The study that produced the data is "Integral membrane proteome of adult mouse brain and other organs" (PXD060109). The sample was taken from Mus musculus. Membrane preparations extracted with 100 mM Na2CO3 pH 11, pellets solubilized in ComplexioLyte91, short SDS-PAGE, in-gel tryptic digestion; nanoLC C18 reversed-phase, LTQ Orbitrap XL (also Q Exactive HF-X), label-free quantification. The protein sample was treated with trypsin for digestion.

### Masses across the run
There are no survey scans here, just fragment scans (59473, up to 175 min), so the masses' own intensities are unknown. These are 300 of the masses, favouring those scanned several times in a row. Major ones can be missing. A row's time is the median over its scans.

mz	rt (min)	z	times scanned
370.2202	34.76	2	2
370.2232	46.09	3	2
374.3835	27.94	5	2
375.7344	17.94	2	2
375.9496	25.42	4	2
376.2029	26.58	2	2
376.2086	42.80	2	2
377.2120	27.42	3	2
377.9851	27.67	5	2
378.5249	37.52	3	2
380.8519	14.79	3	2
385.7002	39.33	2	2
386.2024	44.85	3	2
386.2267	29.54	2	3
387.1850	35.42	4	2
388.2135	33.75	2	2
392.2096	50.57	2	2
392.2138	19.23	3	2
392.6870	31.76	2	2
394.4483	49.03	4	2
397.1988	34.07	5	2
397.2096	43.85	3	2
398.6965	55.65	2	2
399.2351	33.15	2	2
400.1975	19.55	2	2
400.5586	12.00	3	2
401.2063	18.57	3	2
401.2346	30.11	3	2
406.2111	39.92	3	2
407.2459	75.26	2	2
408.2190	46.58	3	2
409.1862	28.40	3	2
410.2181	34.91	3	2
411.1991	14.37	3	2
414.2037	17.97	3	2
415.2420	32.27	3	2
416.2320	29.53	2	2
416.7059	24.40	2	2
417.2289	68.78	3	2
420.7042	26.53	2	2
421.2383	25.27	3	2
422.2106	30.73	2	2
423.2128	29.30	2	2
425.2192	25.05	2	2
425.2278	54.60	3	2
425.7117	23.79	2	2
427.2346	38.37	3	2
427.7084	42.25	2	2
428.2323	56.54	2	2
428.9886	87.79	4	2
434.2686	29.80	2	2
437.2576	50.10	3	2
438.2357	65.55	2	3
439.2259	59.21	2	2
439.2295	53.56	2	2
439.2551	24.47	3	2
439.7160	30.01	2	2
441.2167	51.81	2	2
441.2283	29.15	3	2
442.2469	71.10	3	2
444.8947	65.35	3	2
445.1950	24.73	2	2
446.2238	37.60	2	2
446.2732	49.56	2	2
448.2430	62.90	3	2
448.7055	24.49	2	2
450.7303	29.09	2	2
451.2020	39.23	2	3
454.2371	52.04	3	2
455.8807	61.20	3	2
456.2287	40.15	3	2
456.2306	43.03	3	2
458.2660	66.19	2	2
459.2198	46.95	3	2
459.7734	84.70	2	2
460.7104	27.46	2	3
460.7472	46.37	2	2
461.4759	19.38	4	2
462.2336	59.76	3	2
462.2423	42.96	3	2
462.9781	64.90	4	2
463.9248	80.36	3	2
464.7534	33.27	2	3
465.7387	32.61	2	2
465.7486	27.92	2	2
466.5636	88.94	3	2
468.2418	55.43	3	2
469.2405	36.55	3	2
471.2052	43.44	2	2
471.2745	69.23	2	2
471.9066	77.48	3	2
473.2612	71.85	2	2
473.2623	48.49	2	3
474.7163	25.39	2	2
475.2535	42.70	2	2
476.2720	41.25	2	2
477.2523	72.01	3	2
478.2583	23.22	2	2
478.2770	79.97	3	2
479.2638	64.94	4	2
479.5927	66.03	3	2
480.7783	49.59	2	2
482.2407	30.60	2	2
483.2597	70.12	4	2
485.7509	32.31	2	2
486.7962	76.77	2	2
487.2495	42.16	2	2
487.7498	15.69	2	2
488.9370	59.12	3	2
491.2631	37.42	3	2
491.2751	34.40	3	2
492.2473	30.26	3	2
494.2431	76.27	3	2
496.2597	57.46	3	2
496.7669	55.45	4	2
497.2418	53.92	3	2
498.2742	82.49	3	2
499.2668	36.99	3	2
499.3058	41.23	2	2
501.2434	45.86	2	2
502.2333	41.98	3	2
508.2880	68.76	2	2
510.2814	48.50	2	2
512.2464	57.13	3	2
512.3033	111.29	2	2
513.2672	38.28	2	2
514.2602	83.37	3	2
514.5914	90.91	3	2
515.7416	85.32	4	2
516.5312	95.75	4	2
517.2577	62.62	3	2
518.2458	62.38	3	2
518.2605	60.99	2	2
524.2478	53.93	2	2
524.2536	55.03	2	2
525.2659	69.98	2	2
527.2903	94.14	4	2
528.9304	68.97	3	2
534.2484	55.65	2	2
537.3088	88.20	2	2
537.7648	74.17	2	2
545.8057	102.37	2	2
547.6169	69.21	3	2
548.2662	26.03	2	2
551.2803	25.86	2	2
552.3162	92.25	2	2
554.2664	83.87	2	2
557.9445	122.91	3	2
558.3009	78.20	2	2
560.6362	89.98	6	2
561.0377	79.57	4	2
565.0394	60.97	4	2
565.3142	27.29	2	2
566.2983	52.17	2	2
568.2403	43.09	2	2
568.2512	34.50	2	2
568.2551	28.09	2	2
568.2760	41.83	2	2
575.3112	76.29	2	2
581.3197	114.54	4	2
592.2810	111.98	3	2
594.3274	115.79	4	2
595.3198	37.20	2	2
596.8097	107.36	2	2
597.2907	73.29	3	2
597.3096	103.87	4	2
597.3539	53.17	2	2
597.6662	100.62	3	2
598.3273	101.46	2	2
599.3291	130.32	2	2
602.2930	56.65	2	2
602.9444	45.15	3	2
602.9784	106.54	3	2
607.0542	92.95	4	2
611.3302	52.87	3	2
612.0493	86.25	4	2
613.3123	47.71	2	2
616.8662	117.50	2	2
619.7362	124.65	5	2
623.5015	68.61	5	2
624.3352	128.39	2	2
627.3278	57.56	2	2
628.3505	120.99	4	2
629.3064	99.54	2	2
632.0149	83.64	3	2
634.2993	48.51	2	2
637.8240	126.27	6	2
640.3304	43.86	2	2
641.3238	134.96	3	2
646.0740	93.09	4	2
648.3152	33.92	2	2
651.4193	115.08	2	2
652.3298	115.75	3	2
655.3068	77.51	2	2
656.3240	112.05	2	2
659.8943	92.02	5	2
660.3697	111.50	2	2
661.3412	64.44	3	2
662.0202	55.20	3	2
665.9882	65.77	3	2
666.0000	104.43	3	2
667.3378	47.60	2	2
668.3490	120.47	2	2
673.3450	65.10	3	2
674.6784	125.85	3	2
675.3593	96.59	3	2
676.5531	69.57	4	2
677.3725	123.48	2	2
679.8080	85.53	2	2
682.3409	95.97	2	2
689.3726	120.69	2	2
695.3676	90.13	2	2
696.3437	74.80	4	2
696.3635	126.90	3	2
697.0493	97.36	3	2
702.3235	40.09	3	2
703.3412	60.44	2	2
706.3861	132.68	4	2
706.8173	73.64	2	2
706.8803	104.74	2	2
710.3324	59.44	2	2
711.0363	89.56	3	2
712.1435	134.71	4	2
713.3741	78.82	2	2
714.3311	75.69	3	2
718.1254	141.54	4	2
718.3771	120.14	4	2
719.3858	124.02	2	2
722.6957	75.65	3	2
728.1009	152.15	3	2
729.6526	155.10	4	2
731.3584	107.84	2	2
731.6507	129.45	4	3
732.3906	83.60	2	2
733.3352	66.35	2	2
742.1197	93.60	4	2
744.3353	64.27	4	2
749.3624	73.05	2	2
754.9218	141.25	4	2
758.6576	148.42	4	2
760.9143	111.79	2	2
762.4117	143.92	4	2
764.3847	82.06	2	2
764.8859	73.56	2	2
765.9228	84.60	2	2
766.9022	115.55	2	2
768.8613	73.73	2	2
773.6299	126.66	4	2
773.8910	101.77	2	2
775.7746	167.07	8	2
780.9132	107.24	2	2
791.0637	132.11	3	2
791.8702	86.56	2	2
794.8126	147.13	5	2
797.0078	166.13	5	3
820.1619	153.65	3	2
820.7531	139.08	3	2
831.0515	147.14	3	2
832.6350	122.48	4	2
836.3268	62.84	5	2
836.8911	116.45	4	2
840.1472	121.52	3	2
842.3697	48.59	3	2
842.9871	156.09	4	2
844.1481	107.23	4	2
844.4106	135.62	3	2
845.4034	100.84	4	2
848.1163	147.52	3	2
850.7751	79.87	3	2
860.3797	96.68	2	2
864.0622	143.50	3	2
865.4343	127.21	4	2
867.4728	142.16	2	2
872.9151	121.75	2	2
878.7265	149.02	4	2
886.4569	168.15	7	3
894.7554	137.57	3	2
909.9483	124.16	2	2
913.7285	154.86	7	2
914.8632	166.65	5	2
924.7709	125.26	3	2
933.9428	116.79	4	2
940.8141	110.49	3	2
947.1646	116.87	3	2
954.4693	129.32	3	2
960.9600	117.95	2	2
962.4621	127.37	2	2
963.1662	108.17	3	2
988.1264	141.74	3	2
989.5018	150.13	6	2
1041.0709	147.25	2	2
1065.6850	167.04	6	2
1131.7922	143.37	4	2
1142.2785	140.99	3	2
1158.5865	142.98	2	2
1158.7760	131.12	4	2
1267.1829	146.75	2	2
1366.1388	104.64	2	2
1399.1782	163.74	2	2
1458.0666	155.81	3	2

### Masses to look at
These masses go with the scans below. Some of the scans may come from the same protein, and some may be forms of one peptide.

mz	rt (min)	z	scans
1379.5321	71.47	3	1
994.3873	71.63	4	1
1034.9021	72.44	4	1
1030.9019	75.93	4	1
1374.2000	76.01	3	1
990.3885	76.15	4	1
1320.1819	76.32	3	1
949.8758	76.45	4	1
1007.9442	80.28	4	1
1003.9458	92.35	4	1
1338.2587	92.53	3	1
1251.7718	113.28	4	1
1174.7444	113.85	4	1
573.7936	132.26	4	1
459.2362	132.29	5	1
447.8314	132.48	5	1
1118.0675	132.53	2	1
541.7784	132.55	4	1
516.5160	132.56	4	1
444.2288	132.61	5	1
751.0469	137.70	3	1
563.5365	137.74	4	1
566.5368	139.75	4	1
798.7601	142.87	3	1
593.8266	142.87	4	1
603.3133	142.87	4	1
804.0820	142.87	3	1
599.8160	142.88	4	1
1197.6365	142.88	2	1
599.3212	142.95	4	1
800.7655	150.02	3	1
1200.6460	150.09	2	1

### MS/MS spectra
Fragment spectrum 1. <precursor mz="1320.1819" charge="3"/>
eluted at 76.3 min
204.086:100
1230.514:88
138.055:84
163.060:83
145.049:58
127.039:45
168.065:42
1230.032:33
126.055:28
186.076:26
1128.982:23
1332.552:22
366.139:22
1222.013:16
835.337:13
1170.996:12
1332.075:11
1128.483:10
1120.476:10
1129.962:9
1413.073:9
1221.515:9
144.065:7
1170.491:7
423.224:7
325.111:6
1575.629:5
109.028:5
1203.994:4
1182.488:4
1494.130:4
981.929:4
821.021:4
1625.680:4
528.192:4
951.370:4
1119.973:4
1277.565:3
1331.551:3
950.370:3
Peptide candidates:
- MYN[Glycan:HexNAc2Hex8]C[Carbamidomethyl]TATHTLLDHC[Carbamidomethyl]DFEK (highly likely, 90%)
Ions assigned: 423.224 y3, 835.337 y6, 950.370 y7, 1277.565 y10, 138.055 oxonium HexNAc fragment, 144.065 oxonium HexNAc fragment, 168.065 oxonium HexNAc-2H2O, 186.076 oxonium HexNAc-H2O, 204.086 oxonium HexNAc, 366.139 oxonium HexHexNAc, 528.192 oxonium Hex2HexNAc, 1128.483 Y0^2, 1230.032 Y1^2, 1331.551 Y2^2, 951.370 y7+i, 1128.982 Y0^2+i

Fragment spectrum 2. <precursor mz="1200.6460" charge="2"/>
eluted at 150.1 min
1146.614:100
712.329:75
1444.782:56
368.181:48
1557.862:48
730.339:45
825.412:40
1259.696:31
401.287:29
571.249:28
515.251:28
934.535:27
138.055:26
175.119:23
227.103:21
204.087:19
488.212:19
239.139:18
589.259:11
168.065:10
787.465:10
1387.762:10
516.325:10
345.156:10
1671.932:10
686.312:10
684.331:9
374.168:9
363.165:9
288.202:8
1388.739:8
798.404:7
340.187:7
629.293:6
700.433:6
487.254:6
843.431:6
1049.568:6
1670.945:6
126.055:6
Peptide candidates:
- [Formyl]-IPEFNTIIGQLPDFSAIDLIR (highly likely, 90%)
Ions assigned: 175.119 y1, 288.202 y2, 401.287 y3, 700.433 y6, 787.465 y7, 934.535 y8, 1049.568 y9, 1146.614 y10, 1259.696 y11, 1387.762 y12, 1444.782 y13, 1557.862 y14, 1670.945 y15, 239.139 b2, 368.181 b3, 515.251 b4, 629.293 b5, 730.339 b6, 843.431 b7, 712.329 b6-H2O, 825.412 b7-H2O, 340.187 a3, 487.254 a4, 227.103 int PE, 345.156 int FNT-H2O, 363.165 int FNT, 374.168 int PEF, 488.212 int PEFN, 589.259 int PEFNT

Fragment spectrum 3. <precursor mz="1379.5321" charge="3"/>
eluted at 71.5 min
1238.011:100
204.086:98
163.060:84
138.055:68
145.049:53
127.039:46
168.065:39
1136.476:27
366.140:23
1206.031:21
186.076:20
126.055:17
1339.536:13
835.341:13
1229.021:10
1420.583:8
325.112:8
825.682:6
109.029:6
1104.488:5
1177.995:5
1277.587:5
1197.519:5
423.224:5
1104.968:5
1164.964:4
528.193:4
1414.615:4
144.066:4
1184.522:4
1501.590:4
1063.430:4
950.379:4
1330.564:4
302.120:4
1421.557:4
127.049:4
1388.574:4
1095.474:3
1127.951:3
Peptide candidates:
- M[Oxidation]YN[Glycan:HexNAc2Hex9]C[Carbamidomethyl]TATHTLLDHC[Carbamidomethyl]DFEK (highly likely, 90%)
Ions assigned: 423.224 y3, 835.341 y6, 950.379 y7, 1063.430 y8, 1277.587 y10, 1414.615 y11, 1420.583 b12-NH3, 138.055 oxonium HexNAc fragment, 144.066 oxonium HexNAc fragment, 168.065 oxonium HexNAc-2H2O, 186.076 oxonium HexNAc-H2O, 204.086 oxonium HexNAc, 366.140 oxonium HexHexNAc, 528.193 oxonium Hex2HexNAc, 825.682 Y1^3, 1136.476 Y0^2, 1238.011 Y1^2, 1339.536 Y2^2, 1501.590 Y4^2

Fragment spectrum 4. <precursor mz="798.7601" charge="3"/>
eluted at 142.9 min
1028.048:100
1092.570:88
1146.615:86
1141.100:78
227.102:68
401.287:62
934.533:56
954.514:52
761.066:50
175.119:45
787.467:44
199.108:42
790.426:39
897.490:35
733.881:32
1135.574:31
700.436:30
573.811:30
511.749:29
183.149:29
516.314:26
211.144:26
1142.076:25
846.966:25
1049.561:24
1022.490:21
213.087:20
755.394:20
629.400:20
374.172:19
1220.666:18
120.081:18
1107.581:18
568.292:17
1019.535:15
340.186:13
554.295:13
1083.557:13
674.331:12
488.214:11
Peptide candidates: none found

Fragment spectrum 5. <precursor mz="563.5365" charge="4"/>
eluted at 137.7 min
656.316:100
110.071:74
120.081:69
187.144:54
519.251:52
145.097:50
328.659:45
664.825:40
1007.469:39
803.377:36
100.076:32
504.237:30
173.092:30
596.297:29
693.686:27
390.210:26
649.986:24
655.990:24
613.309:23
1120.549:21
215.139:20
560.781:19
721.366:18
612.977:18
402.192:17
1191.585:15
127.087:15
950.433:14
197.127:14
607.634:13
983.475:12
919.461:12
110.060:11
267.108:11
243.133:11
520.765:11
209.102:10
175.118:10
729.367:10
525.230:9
Peptide candidates:
- ATIEH[Oxidation]EILHALGFFHEQSR (more likely than not, 65%)
Ions assigned: 175.118 y1, 390.210 y3, 519.251 y4, 656.316 y5, 328.659 y5^2, 803.377 y6, 402.192 y6^2, 950.433 y7, 1007.469 y8, 504.237 y8^2, 1120.549 y9, 560.781 y9^2, 1191.585 y10, 596.297 y10^2, 664.825 y11^2, 721.366 y12^2, 612.977 y15^3, 983.475 y16^2, 655.990 y16^3, 693.686 y17^3, 173.092 b2, 145.097 a2, 187.144 int TI-CO, 197.127 int TI-H2O, 209.102 int HA, 215.139 int TI, 243.133 int IE, 267.108 int HE, 525.230 int IEH[Oxidation]E, 110.071 H immonium, 120.081 F immonium, 613.309 y15^3+i

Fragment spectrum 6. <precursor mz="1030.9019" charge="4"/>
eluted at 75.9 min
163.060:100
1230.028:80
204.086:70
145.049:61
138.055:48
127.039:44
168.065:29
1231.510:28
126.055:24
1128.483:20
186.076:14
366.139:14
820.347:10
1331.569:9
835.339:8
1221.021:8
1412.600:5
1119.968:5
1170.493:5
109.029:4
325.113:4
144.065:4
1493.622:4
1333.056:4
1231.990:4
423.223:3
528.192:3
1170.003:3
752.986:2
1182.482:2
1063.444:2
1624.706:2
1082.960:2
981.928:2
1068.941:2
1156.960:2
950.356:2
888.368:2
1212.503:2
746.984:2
Peptide candidates:
- MYN[Glycan:HexNAc2Hex9]C[Carbamidomethyl]TATHTLLDHC[Carbamidomethyl]DFEK (highly likely, 90%)
Ions assigned: 423.223 y3, 835.339 y6, 950.356 y7, 1063.444 y8, 138.055 oxonium HexNAc fragment, 144.065 oxonium HexNAc fragment, 168.065 oxonium HexNAc-2H2O, 186.076 oxonium HexNAc-H2O, 204.086 oxonium HexNAc, 366.139 oxonium HexHexNAc, 528.192 oxonium Hex2HexNAc, 820.347 Y1^3, 1128.483 Y0^2, 1230.028 Y1^2, 1331.569 Y2^2, 1412.600 Y3^2, 1493.622 Y4^2

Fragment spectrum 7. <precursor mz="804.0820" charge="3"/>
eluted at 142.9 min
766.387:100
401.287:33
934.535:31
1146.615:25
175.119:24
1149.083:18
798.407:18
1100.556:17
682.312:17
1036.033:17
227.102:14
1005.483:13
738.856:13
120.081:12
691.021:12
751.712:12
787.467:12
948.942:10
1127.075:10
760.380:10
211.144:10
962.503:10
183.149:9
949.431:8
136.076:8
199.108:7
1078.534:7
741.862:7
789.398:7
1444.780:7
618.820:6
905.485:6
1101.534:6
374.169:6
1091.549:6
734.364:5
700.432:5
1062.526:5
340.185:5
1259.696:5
Peptide candidates: no reliable match

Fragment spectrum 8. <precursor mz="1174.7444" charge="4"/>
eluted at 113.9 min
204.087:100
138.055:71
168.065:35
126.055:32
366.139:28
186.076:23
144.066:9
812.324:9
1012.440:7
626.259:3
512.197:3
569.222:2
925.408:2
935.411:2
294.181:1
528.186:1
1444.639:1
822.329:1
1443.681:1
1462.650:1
Peptide candidates: unassigned

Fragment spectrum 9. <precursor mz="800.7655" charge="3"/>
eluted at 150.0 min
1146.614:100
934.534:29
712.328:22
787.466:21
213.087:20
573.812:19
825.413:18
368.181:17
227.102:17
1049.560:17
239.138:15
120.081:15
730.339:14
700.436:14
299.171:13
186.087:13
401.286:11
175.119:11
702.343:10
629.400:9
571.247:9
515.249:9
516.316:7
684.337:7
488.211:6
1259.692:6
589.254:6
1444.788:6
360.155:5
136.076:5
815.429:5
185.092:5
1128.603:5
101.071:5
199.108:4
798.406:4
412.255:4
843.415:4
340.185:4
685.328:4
The same neutral mass as scan 2, in a different charge state and at about the same time. Recurring here: that scan's y3, y6, y7, y8, y9, y10, y11 and y13.
Peptide candidates:
- [Formyl]-IPEFNTIIGQLPDFSAIDLIR (highly likely, 85%)
Ions assigned: 175.119 y1, 401.286 y3, 516.316 y4, 629.400 y5, 700.436 y6, 787.466 y7, 934.534 y8, 1049.560 y9, 1146.614 y10, 573.812 y10^2, 1259.692 y11, 1444.788 y13, 239.138 b2, 368.181 b3, 515.249 b4, 730.339 b6, 1128.603 y10-H2O, 712.328 b6-H2O, 825.413 b7-H2O, 340.185 a3, 702.343 a6, 185.092 int PD-CO, 186.087 int GQ, 199.108 int PE-CO, 213.087 int PD, 227.102 int PE, 299.171 int IGQ, 360.155 int PDF, 412.255 int IIGQ, 488.211 int PEFN, 101.071 Q immonium, 120.081 F immonium

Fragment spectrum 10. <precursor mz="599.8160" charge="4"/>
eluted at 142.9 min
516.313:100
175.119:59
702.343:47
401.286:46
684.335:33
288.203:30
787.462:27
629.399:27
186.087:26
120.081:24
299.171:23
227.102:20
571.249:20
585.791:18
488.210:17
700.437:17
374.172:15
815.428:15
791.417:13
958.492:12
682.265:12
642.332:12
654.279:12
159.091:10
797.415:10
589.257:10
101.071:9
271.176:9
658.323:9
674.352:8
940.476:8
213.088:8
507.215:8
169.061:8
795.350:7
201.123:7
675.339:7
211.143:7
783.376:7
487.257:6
Compared with scan 9, the neutral mass is about 4.04 Da lighter. The peaks in common include scan 9's y1, y3, y4, y5, y6 and y7.
Peptide candidates:
- IPEFNTIIGQLPDFSAIDLIR plus an aluminium ion in place of three protons (+23.958 Da), site not determined (highly likely, 90%)
Ions assigned: 175.119 y1, 288.203 y2, 401.286 y3, 516.313 y4, 629.399 y5, 700.437 y6, 787.462 y7, 585.791 y10^2, 642.332 y11^2, 791.417 y14^2, 211.143 b2, 487.257 b4, 702.343 b6, 815.428 b7, 271.176 y2-NH3, 684.335 b6-H2O, 797.415 b7-H2O, 674.352 a6, 186.087 int GQ, 227.102 int PE, 299.171 int IGQ, 374.172 int PEF, 488.210 int PEFN, 589.257 int PEFNT, 101.071 Q immonium, 120.081 F immonium

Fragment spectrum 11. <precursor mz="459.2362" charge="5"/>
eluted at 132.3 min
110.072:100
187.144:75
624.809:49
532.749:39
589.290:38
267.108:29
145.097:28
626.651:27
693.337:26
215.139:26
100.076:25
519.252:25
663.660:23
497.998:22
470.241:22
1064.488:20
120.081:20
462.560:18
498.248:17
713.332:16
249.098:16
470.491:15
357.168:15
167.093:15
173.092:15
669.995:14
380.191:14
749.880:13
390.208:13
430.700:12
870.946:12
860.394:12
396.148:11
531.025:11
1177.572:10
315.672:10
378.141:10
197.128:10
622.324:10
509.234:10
Peptide candidates:
- ATIEHEILHALGFFH[Carbamidomethyl]EQSR (highly likely, 90%)
Ions assigned: 390.208 y3, 519.252 y4, 713.332 y5, 357.168 y5^2, 860.394 y6, 430.700 y6^2, 1064.488 y8, 532.749 y8^2, 1177.572 y9, 589.290 y9^2, 624.809 y10^2, 693.337 y11^2, 462.560 y11^3, 749.880 y12^2, 870.946 y14^2, 626.651 y15^3, 173.092 b2, 145.097 a2, 187.144 int TI-CO, 197.128 int TI-H2O, 215.139 int TI, 249.098 int EH-H2O, 267.108 int EH, 378.141 int EHE-H2O, 380.191 int IEH, 396.148 int EHE, 509.234 int IEHE, 110.072 H immonium, 120.081 F immonium

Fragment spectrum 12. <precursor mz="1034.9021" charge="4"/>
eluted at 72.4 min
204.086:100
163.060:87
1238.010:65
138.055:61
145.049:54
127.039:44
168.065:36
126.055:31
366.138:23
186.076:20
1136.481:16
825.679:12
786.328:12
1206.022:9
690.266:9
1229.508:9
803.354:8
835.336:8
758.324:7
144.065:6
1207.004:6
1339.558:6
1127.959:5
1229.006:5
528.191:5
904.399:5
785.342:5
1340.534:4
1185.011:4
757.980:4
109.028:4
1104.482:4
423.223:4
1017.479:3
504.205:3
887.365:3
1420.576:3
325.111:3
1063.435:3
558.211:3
Peptide candidates: no peptide assigned

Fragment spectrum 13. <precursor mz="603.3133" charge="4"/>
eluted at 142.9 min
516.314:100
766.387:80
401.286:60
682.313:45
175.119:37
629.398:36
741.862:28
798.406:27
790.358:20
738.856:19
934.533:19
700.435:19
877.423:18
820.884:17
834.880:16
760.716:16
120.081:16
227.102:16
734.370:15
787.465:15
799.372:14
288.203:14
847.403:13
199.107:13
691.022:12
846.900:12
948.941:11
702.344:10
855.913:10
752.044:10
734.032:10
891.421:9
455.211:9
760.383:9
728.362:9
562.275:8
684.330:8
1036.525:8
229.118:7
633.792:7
Compared with scan 2, the neutral mass is about 9.95 Da heavier. Shared peaks include scan 2's y1, y2, y3, y6, y7 and y8.
Peptide candidates:
- IPEFNTIIGQLPDFSAIDLIR and a calcium ion in place of two protons (+37.947 Da), position not fixed by the fragments (highly likely, 90%)
Ions assigned: 175.119 y1, 288.203 y2, 401.286 y3, 516.314 y4, 629.398 y5, 700.435 y6, 787.465 y7, 934.533 y8, 741.862 y13^2, 798.406 y14^2, 702.344 b6, 684.330 b6-H2O, 199.107 int PE-CO, 227.102 int PE, 229.118 int ID, 120.081 F immonium

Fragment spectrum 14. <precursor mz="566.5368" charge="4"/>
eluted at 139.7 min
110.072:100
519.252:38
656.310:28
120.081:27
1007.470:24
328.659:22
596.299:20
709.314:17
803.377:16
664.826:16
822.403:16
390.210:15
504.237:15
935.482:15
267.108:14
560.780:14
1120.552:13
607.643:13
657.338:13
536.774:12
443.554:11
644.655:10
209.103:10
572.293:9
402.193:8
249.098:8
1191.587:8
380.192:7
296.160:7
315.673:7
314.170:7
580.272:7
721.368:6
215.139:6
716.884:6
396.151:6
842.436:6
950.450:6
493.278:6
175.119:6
Peptide candidates:
- [Formyl]-ATIEHEILHALGFFHEQSR (highly likely, 85%)
Ions assigned: 175.119 y1, 390.210 y3, 519.252 y4, 656.310 y5, 328.659 y5^2, 803.377 y6, 402.193 y6^2, 950.450 y7, 1007.470 y8, 504.237 y8^2, 1120.552 y9, 560.780 y9^2, 1191.587 y10, 596.299 y10^2, 664.826 y11^2, 443.554 y11^3, 721.368 y12^2, 842.436 y14^2, 607.643 y15^3, 314.170 b3, 580.272 b5, 709.314 b6, 822.403 b7, 935.482 b8, 536.774 b9^2, 572.293 b10^2, 296.160 b3-H2O, 209.103 int HA, 215.139 int TI, 249.098 int EH-H2O, 267.108 int EH, 380.192 int IEH, 396.151 int EHE, 493.278 int HEIL, 110.072 H immonium, 120.081 F immonium

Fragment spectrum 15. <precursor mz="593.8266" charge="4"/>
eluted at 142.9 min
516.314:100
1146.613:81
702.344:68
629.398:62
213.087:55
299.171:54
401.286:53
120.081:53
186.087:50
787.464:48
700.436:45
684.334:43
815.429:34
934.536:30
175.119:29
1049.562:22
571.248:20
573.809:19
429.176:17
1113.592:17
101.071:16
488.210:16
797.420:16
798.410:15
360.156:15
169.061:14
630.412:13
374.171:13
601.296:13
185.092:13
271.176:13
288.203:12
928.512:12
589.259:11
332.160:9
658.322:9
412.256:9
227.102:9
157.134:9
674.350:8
Relative to scan 10, this peptide measures about 23.96 Da lighter. The peaks in common include that scan's b7, y1, y2, y3, y4, y5, y6 and y7. Moved by the same mass, divided by the ion's charge: scan 10's y10^2 to 573.809.
Peptide candidates:
- IPEFNTIIGQLPDFSAIDLIR (almost certain, 99%)
Ions assigned: 175.119 y1, 288.203 y2, 401.286 y3, 516.314 y4, 629.398 y5, 700.436 y6, 787.464 y7, 934.536 y8, 1049.562 y9, 1146.613 y10, 573.809 y10^2, 601.296 b5, 702.344 b6, 815.429 b7, 928.512 b8, 1113.592 b10, 271.176 y2-NH3, 684.334 b6-H2O, 797.420 b7-H2O, 798.410 b7-NH3, 674.350 a6, 185.092 int PD-CO, 186.087 int GQ, 213.087 int PD, 227.102 int PE, 299.171 int IGQ, 360.156 int PDF, 374.171 int PEF, 412.256 int IIGQ, 488.210 int PEFN, 589.259 int PEFNT, 101.071 Q immonium, 120.081 F immonium

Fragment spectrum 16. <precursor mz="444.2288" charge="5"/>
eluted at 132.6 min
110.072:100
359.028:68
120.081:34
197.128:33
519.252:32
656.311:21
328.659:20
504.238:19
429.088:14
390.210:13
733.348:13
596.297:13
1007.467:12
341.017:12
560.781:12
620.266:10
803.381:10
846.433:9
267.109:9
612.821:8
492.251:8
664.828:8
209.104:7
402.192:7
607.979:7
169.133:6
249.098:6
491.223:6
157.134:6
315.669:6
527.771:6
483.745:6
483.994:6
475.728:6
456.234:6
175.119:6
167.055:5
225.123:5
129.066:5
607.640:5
Peptide candidates:
- AT[Dehydrated]IEHEILHALGFFHEQSR (about even, 40%)
- ATIE[Dehydrated]HEILHALGFFHEQSR (less likely, 20%)
- ATIEHE[Dehydrated]ILHALGFFHEQSR (less likely, 20%)
Ions assigned (first sequence): 175.119 y1, 390.210 y3, 519.252 y4, 656.311 y5, 328.659 y5^2, 803.381 y6, 402.192 y6^2, 475.728 y7^2, 1007.467 y8, 504.238 y8^2, 560.781 y9^2, 596.297 y10^2, 664.828 y11^2, 607.640 y15^3, 169.133 int T[Dehydrated]I-CO, 197.128 int T[Dehydrated]I, 209.104 int HA, 249.098 int EH-H2O, 267.109 int EH, 110.072 H immonium, 120.081 F immonium, 607.979 y15^3+i

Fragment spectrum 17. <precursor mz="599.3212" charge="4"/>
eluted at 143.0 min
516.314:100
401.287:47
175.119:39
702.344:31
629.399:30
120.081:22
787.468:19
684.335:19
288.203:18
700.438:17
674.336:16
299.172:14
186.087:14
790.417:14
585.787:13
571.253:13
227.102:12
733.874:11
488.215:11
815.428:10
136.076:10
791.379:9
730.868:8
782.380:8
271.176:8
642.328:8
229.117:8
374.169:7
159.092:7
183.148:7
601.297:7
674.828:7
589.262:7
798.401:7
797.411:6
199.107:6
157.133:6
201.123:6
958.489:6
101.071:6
Compared with scan 15, this peptide measures about 21.98 Da heavier. Recurring here: scan 15's b7, y1, y2, y3, y4, y5, y6 and y7.
Peptide candidates:
- IPEFNTIIGQLPDFSAIDLIR, carrying a sodium ion in place of a proton (+21.982 Da) at an undetermined site (highly likely, 90%)
Ions assigned: 175.119 y1, 288.203 y2, 401.287 y3, 516.314 y4, 629.399 y5, 700.438 y6, 787.468 y7, 790.417 y14^2, 601.297 b5, 702.344 b6, 815.428 b7, 271.176 y2-NH3, 684.335 b6-H2O, 797.411 b7-H2O, 798.401 b7-NH3, 183.148 a2, 186.087 int GQ, 199.107 int PE-CO, 201.123 int ID-CO, 227.102 int PE, 229.117 int ID, 299.172 int IGQ, 374.169 int PEF, 488.215 int PEFN, 589.262 int PEFNT, 101.071 Q immonium, 120.081 F immonium

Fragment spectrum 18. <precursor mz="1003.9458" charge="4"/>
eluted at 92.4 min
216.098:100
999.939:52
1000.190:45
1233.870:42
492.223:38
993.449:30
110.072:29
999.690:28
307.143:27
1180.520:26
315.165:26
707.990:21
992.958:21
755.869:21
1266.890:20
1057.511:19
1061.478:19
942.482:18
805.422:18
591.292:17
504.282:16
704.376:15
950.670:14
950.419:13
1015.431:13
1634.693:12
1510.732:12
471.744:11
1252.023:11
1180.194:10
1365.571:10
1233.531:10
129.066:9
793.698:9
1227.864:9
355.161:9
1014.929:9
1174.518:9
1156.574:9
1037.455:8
Peptide candidates:
- TNVC[Carbamidomethyl]GMIQGTRDDADWAHGDSSQPEQVDHTLVGQC[Carbamidomethyl]K (highly likely, 90%)
Ions assigned: 307.143 y2, 492.223 y4, 591.292 y5, 704.376 y6, 805.422 y7, 942.482 y8, 471.744 y8^2, 1057.511 y9, 1156.574 y10, 1510.732 y13, 755.869 y13^2, 992.958 y18^2, 1061.478 y19^2, 707.990 y19^3, 793.698 y21^3, 1180.194 y32^3, 1233.531 y33^3, 216.098 b2, 315.165 b3, 1634.693 b15, 1014.929 b18^2, 1252.023 b23^2, 1174.518 b32^3, 999.690 precursor-NH3^4, 355.161 int QPE, 110.072 H immonium, 999.939 precursor-NH3^4+i, 1000.190 precursor-NH3^4+2i, 1015.431 b18^2+i, 1180.520 y32^3+i, 1233.870 y33^3+i

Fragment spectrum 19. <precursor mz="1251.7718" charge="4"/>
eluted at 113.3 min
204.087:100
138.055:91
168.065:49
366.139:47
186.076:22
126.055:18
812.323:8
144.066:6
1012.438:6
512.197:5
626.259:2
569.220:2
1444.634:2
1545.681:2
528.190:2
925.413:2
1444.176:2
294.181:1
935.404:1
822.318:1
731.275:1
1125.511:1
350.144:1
Peptide candidates: not identified

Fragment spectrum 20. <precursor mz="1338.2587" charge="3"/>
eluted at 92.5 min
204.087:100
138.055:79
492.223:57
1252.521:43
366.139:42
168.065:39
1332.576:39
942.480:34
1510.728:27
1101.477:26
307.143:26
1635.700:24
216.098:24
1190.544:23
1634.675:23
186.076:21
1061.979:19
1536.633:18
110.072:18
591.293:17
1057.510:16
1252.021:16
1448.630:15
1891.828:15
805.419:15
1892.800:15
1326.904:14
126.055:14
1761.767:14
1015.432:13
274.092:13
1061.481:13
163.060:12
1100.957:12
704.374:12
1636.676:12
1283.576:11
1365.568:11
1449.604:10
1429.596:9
The same neutral mass as scan 18, in a different charge state and at about the same time. The peaks in common include that scan's y4, y5, y6, y7, y8, y9, y13 and y19^2.
Peptide candidates:
- TNVC[Carbamidomethyl]GMIQGTRDDADWAHGDSSQPEQVDHTLVGQC[Carbamidomethyl]K (highly likely, 90%)
Ions assigned: 307.143 y2, 492.223 y4, 591.293 y5, 704.374 y6, 805.419 y7, 942.480 y8, 1057.510 y9, 1510.728 y13, 1061.481 y19^2, 216.098 b2, 1448.630 b13, 1634.675 b15, 1100.957 b20^2, 1252.021 b23^2, 1332.576 precursor-NH3^3, 110.072 H immonium, 1061.979 y19^2+i, 1252.521 b23^2+i

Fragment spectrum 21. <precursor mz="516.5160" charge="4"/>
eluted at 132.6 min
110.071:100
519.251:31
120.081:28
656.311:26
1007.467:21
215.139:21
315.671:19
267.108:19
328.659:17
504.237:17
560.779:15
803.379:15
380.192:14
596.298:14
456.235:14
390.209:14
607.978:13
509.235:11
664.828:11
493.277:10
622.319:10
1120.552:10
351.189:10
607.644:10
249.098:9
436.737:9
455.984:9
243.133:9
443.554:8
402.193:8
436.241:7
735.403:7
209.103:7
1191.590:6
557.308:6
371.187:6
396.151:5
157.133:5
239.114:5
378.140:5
Against scan 14, this peptide measures about 200.08 Da lighter. Shared peaks include scan 14's y8^2, y9, y9^2, y10, y10^2, y11^2, y11^3 and y15^3. Moved by the same mass, divided by the ion's charge: scan 14's b5 to 380.192 (b3 here), b6 to 509.235 (b4 here), b7 to 622.319 (b5 here), b8 to 735.403 (b6 here), b9^2 to 436.737 (b7^2 here).
Peptide candidates:
- IEHEILHALGFFHEQSR (almost certain, 99%)
Ions assigned: 390.209 y3, 519.251 y4, 656.311 y5, 328.659 y5^2, 803.379 y6, 402.193 y6^2, 1007.467 y8, 504.237 y8^2, 1120.552 y9, 560.779 y9^2, 1191.590 y10, 596.298 y10^2, 664.828 y11^2, 443.554 y11^3, 607.644 y15^3, 455.984 y15^4, 243.133 b2, 380.192 b3, 509.235 b4, 622.319 b5, 735.403 b6, 436.737 b7^2, 557.308 b10^2, 215.139 a2, 209.103 int HA, 239.114 int EH-CO, 249.098 int EH-H2O, 267.108 int EH, 378.140 int EHE-H2O, 396.151 int EHE, 493.277 int HEIL, 110.071 H immonium, 120.081 F immonium, 456.235 y15^4+i, 607.978 y15^3+i

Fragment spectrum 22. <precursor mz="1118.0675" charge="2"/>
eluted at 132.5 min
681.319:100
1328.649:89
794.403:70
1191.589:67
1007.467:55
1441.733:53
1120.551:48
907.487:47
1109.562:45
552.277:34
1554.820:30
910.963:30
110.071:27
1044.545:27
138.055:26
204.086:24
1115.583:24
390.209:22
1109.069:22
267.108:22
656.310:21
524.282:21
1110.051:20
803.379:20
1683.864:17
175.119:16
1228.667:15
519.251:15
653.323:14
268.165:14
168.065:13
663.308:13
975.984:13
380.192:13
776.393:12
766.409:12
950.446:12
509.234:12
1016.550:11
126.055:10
Relative to scan 11, this peptide measures about 57.02 Da lighter. Recurring here: scan 11's y3 and y4. Moved by the same mass: scan 11's y5 to 656.310, y6 to 803.379, y8 to 1007.467, y9 to 1120.551.
Peptide candidates:
- ATIEHEILHALGFFHEQSR (almost certain, 99%)
Ions assigned: 175.119 y1, 390.209 y3, 519.251 y4, 656.310 y5, 803.379 y6, 950.446 y7, 1007.467 y8, 1120.551 y9, 1191.589 y10, 1328.649 y11, 1441.733 y12, 1554.820 y13, 1683.864 y14, 910.963 y15^2, 552.277 b5, 681.319 b6, 794.403 b7, 907.487 b8, 1044.545 b9, 1115.583 b10, 1228.667 b11, 268.165 b3-H2O, 663.308 b6-H2O, 776.393 b7-H2O, 524.282 a5, 653.323 a6, 766.409 a7, 1016.550 a9, 1109.069 precursor-H2O^2, 1109.562 precursor-NH3^2, 267.108 int EH, 380.192 int IEH, 509.234 int IEHE, 110.071 H immonium

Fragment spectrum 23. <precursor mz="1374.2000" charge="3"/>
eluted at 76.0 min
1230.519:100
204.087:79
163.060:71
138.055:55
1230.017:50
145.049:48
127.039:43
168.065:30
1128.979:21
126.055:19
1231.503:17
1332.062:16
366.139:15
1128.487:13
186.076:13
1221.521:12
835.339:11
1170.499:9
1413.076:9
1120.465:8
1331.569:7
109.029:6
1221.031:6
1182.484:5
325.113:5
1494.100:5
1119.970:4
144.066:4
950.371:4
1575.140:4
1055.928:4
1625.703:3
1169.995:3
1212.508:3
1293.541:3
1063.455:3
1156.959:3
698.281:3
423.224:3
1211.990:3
Peptide candidates:
- MYN[Glycan:HexNAc2Hex9]C[Carbamidomethyl]TATHTLLDHC[Carbamidomethyl]DFEK (highly likely, 90%)
Ions assigned: 423.224 y3, 698.281 y5, 835.339 y6, 950.371 y7, 1063.455 y8, 138.055 oxonium HexNAc fragment, 144.066 oxonium HexNAc fragment, 168.065 oxonium HexNAc-2H2O, 186.076 oxonium HexNAc-H2O, 204.087 oxonium HexNAc, 366.139 oxonium HexHexNAc, 1128.487 Y0^2, 1230.017 Y1^2, 1331.569 Y2^2, 1128.979 Y0^2+i, 1230.519 Y1^2+i, 1332.062 Y2^2+i

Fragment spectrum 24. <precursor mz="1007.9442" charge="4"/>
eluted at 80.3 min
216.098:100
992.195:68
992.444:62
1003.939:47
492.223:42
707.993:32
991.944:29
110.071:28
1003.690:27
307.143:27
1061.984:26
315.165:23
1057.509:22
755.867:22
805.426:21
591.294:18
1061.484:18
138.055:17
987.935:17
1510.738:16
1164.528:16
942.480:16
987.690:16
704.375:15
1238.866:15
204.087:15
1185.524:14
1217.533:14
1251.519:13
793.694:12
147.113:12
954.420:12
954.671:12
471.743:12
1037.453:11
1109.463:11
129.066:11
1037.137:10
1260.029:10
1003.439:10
Compared with scan 20, the neutral mass is about 15.99 Da heavier. Shared peaks include scan 20's y4, y5, y6, y7, y8, y9, y13 and y19^2. Moved by the same mass, divided by the ion's charge: scan 20's b23^2 to 1260.029.
Peptide candidates:
- TNVC[Carbamidomethyl]GM[Oxidation]IQGTRDDADWAHGDSSQPEQVDHTLVGQC[Carbamidomethyl]K (highly likely, 90%)
Ions assigned: 147.113 y1, 307.143 y2, 492.223 y4, 591.294 y5, 704.375 y6, 805.426 y7, 942.480 y8, 471.743 y8^2, 1057.509 y9, 1510.738 y13, 755.867 y13^2, 1061.484 y19^2, 707.993 y19^3, 793.694 y21^3, 1037.137 y28^3, 1185.524 y32^3, 1238.866 y33^3, 216.098 b2, 315.165 b3, 1260.029 b23^2, 1217.533 b11-NH3, 1251.519 b23-NH3^2, 991.944 precursor-CH4SO^4, 1003.439 precursor-H2O^4, 1003.690 precursor-NH3^4, 110.071 H immonium, 992.195 precursor-CH4SO^4+i, 992.444 precursor-CH4SO^4+2i, 1003.939 precursor-NH3^4+i, 1061.984 y19^2+i

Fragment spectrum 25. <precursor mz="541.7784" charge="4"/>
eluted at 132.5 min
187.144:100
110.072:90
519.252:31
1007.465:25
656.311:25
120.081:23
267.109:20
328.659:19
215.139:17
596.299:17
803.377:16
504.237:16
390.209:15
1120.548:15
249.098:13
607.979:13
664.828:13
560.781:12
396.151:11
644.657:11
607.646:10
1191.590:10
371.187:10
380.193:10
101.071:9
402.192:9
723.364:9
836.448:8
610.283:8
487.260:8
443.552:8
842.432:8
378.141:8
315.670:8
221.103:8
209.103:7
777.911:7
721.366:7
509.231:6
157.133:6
Against scan 22, the neutral mass is about 71.04 Da lighter. The peaks in common include scan 22's y3, y4, y5, y6, y8, y9 and y10. Shifted by that mass: scan 22's b6 to 610.283 (b5 here), b7 to 723.364 (b6 here), b8 to 836.448 (b7 here).
Peptide candidates:
- TIEHEILHALGFFHEQSR (almost certain, 99%)
Ions assigned: 390.209 y3, 519.252 y4, 656.311 y5, 328.659 y5^2, 803.377 y6, 402.192 y6^2, 1007.465 y8, 504.237 y8^2, 1120.548 y9, 560.781 y9^2, 1191.590 y10, 596.299 y10^2, 664.828 y11^2, 443.552 y11^3, 721.366 y12^2, 777.911 y13^2, 842.432 y14^2, 607.646 y15^3, 215.139 b2, 610.283 b5, 723.364 b6, 836.448 b7, 487.260 b8^2, 187.144 a2, 209.103 int HA, 249.098 int EH-H2O, 267.109 int EH, 378.141 int EHE-H2O, 380.193 int IEH, 396.151 int EHE, 101.071 Q immonium, 110.072 H immonium, 120.081 F immonium, 607.979 y15^3+i

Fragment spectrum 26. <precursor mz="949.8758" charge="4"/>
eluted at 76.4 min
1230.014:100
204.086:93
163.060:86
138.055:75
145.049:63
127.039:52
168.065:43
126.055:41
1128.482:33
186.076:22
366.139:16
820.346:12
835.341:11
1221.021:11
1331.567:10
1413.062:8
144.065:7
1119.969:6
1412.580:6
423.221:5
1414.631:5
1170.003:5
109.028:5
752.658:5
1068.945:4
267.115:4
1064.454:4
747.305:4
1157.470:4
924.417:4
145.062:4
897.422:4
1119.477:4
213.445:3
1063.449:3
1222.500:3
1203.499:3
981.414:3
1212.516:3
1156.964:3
Peptide candidates:
- MYN[Glycan:HexNAc2Hex7]C[Carbamidomethyl]TATHTLLDHC[Carbamidomethyl]DFEK (highly likely, 90%)
Ions assigned: 423.221 y3, 835.341 y6, 1063.449 y8, 1414.631 y11, 924.417 y15^2, 981.414 y16^2, 267.115 a2, 138.055 oxonium HexNAc fragment, 144.065 oxonium HexNAc fragment, 168.065 oxonium HexNAc-2H2O, 186.076 oxonium HexNAc-H2O, 204.086 oxonium HexNAc, 366.139 oxonium HexHexNAc, 747.305 Y4^4, 752.658 Y0^3, 820.346 Y1^3, 1128.482 Y0^2, 1230.014 Y1^2, 1331.567 Y2^2, 1412.580 Y3^2

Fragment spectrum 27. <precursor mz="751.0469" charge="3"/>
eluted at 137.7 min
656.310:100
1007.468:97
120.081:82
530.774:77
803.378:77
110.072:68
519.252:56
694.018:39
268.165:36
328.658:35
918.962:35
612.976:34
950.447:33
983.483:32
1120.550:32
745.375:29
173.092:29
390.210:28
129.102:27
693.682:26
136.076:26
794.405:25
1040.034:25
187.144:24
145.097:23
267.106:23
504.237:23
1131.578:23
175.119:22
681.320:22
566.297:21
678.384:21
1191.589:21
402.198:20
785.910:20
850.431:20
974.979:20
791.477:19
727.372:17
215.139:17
Against scan 22, this peptide measures about 16.00 Da heavier. The peaks in common include that scan's y3, y4, y5, y6, y7, y8, y9 and y10. Shifted by that mass, divided by the ion's charge: that scan's b10 to 1131.578, y15^2 to 918.962.
Peptide candidates:
- ATIEHEILH[Oxidation]ALGFFHEQSR (more likely than not, 75%)
Ions assigned: 175.119 y1, 390.210 y3, 519.252 y4, 656.310 y5, 328.658 y5^2, 803.378 y6, 402.198 y6^2, 950.447 y7, 1007.468 y8, 504.237 y8^2, 1120.550 y9, 1191.589 y10, 785.910 y13^2, 850.431 y14^2, 918.962 y15^2, 983.483 y16^2, 1040.034 y17^2, 693.682 y17^3, 727.372 y18^3, 173.092 b2, 681.320 b6, 794.405 b7, 530.774 b9^2, 1131.578 b10, 566.297 b10^2, 268.165 b3-H2O, 145.097 a2, 745.375 precursor-NH3^3, 187.144 int TI-CO, 215.139 int TI, 267.106 int EH, 110.072 H immonium, 120.081 F immonium, 694.018 y17^3+i

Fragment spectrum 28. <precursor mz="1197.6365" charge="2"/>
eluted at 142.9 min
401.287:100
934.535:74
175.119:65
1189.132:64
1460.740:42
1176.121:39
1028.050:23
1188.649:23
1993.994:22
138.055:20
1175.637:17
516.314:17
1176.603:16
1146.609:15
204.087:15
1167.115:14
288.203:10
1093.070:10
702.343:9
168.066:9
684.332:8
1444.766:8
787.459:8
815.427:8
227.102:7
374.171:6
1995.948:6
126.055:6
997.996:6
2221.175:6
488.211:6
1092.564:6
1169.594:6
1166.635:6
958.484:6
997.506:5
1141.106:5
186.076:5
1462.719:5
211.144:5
Peptide candidates: no confident match

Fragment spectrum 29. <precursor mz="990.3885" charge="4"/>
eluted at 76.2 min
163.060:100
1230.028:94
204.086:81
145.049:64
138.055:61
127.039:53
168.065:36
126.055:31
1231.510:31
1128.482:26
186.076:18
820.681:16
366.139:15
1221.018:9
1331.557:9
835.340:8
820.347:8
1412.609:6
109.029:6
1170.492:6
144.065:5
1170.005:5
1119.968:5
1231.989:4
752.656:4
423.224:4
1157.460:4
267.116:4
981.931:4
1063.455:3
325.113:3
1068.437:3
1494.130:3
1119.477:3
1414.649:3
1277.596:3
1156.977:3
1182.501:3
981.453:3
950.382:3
Peptide candidates:
- MYN[Glycan:HexNAc2Hex8]C[Carbamidomethyl]TATHTLLDHC[Carbamidomethyl]DFEK (highly likely, 90%)
Ions assigned: 423.224 y3, 835.340 y6, 950.382 y7, 1063.455 y8, 1277.596 y10, 1414.649 y11, 267.116 a2, 138.055 oxonium HexNAc fragment, 144.065 oxonium HexNAc fragment, 168.065 oxonium HexNAc-2H2O, 186.076 oxonium HexNAc-H2O, 204.086 oxonium HexNAc, 366.139 oxonium HexHexNAc, 752.656 Y0^3, 820.347 Y1^3, 1128.482 Y0^2, 1230.028 Y1^2, 1331.557 Y2^2, 1412.609 Y3^2, 820.681 Y1^3+i

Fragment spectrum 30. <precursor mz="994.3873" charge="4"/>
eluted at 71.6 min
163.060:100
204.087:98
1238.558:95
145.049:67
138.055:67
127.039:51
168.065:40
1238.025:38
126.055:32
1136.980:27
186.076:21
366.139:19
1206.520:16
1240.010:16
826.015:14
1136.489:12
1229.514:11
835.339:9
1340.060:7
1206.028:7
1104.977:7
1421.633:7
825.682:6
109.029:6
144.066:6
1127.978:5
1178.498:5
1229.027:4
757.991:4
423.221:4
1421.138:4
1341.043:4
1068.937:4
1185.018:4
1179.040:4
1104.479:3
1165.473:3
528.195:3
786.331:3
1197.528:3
Peptide candidates: no peptide assigned

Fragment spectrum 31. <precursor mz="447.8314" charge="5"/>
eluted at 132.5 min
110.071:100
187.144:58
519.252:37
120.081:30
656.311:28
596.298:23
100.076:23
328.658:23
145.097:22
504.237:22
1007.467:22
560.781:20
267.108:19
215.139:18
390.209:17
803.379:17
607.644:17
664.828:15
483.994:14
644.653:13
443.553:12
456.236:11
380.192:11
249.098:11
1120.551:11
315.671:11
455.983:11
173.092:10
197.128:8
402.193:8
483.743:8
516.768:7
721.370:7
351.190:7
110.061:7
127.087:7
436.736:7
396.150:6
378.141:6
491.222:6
Same neutral mass as scan 22, at another charge and at about the same time. The peaks in common include scan 22's y3, y4, y5, y6, y8 and y9.
Peptide candidates:
- ATIEHEILHALGFFHEQSR (almost certain, 99%)
Ions assigned: 390.209 y3, 519.252 y4, 656.311 y5, 328.658 y5^2, 803.379 y6, 402.193 y6^2, 1007.467 y8, 504.237 y8^2, 1120.551 y9, 560.781 y9^2, 596.298 y10^2, 664.828 y11^2, 443.553 y11^3, 721.370 y12^2, 607.644 y15^3, 173.092 b2, 145.097 a2, 187.144 int TI-CO, 197.128 int TI-H2O, 215.139 int TI, 249.098 int EH-H2O, 267.108 int EH, 378.141 int EHE-H2O, 380.192 int IEH, 396.150 int EHE, 110.071 H immonium, 120.081 F immonium

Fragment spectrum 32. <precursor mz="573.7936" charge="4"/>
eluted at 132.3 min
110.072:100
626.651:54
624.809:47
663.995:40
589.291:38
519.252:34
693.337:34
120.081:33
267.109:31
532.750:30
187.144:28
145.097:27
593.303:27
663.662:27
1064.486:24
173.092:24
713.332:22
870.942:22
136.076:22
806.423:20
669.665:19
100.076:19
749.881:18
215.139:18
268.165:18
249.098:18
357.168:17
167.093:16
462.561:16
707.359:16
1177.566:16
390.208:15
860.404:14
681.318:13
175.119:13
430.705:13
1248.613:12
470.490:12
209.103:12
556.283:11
Same neutral mass as scan 11, in a different charge state and at about the same time. Shared peaks include that scan's y9, y9^2, y10^2, y11^2, y11^3, y12^2, y14^2 and y15^3.
Peptide candidates:
- ATIEHEILHALGFFH[Carbamidomethyl]EQSR (highly likely, 90%)
Ions assigned: 175.119 y1, 390.208 y3, 519.252 y4, 713.332 y5, 357.168 y5^2, 860.404 y6, 430.705 y6^2, 1064.486 y8, 532.750 y8^2, 1177.566 y9, 589.291 y9^2, 1248.613 y10, 624.809 y10^2, 693.337 y11^2, 462.561 y11^3, 749.881 y12^2, 806.423 y13^2, 870.942 y14^2, 626.651 y15^3, 669.665 y16^3, 707.359 y17^3, 173.092 b2, 681.318 b6, 268.165 b3-H2O, 145.097 a2, 187.144 int TI-CO, 209.103 int HA, 215.139 int TI, 249.098 int EH-H2O, 267.109 int EH, 110.072 H immonium, 120.081 F immonium

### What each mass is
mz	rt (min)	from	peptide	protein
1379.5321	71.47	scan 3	M[Oxidation]YN[Glycan:HexNAc2Hex9]C[Carbamidomethyl]TATHTLLDHC[Carbamidomethyl]DFEK	Mep1a
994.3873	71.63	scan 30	no label	-
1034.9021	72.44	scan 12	no label	-
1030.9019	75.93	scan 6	MYN[Glycan:HexNAc2Hex9]C[Carbamidomethyl]TATHTLLDHC[Carbamidomethyl]DFEK	Mep1a
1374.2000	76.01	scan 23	MYN[Glycan:HexNAc2Hex9]C[Carbamidomethyl]TATHTLLDHC[Carbamidomethyl]DFEK	Mep1a
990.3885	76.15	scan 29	MYN[Glycan:HexNAc2Hex8]C[Carbamidomethyl]TATHTLLDHC[Carbamidomethyl]DFEK	Mep1a
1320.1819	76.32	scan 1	MYN[Glycan:HexNAc2Hex8]C[Carbamidomethyl]TATHTLLDHC[Carbamidomethyl]DFEK	Mep1a
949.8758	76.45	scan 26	MYN[Glycan:HexNAc2Hex7]C[Carbamidomethyl]TATHTLLDHC[Carbamidomethyl]DFEK	Mep1a
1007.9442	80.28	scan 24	TNVC[Carbamidomethyl]GM[Oxidation]IQGTRDDADWAHGDSSQPEQVDHTLVGQC[Carbamidomethyl]K	Mep1a
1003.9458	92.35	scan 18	TNVC[Carbamidomethyl]GMIQGTRDDADWAHGDSSQPEQVDHTLVGQC[Carbamidomethyl]K	Mep1a
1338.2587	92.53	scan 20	TNVC[Carbamidomethyl]GMIQGTRDDADWAHGDSSQPEQVDHTLVGQC[Carbamidomethyl]K	Mep1a
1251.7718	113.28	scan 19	no label	-
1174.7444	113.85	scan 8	no label	-
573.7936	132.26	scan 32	ATIEHEILHALGFFH[Carbamidomethyl]EQSR	Mep1a
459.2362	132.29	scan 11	ATIEHEILHALGFFH[Carbamidomethyl]EQSR	Mep1a
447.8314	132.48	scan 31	ATIEHEILHALGFFHEQSR	Mep1a
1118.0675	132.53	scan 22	ATIEHEILHALGFFHEQSR	Mep1a
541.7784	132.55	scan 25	TIEHEILHALGFFHEQSR	Mep1a
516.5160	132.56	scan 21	IEHEILHALGFFHEQSR	Mep1a
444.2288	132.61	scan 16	AT[Dehydrated]IEHEILHALGFFHEQSR (site uncertain)	Mep1a
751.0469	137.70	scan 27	ATIEHEILH[Oxidation]ALGFFHEQSR (uncertain)	Mep1a, if the peptide is right
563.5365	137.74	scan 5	ATIEH[Oxidation]EILHALGFFHEQSR (uncertain)	Mep1a, if the peptide is right
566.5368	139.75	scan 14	[Formyl]-ATIEHEILHALGFFHEQSR	Mep1a
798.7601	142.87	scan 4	no label	-
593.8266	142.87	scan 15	IPEFNTIIGQLPDFSAIDLIR	Mep1a
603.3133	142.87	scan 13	IPEFNTIIGQLPDFSAIDLIR plus a calcium ion in place of two protons (+37.947 Da), site not determined	Mep1a
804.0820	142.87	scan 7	no label	-
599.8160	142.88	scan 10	IPEFNTIIGQLPDFSAIDLIR, carrying an aluminium ion in place of three protons (+23.958 Da) at an undetermined site	Mep1a
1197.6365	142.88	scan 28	no label	-
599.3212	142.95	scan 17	IPEFNTIIGQLPDFSAIDLIR with a sodium ion in place of a proton (+21.982 Da); the site is not settled	Mep1a
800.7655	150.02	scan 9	[Formyl]-IPEFNTIIGQLPDFSAIDLIR	Mep1a
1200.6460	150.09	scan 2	[Formyl]-IPEFNTIIGQLPDFSAIDLIR	Mep1a

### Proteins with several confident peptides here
- Scans 1, 2, 3, 6, 9, 10, 11, 13, 14, 15, 16, 17, 18, 20, 21, 22, 23, 24, 25, 26, 29, 31 and 32: 6 peptides of Meprin A subunit alpha (Mep1a, P28825). These scans cover residues 150-168, 231-251 and 255-308 of its 747 residues. Scans 5 and 27 may belong here too.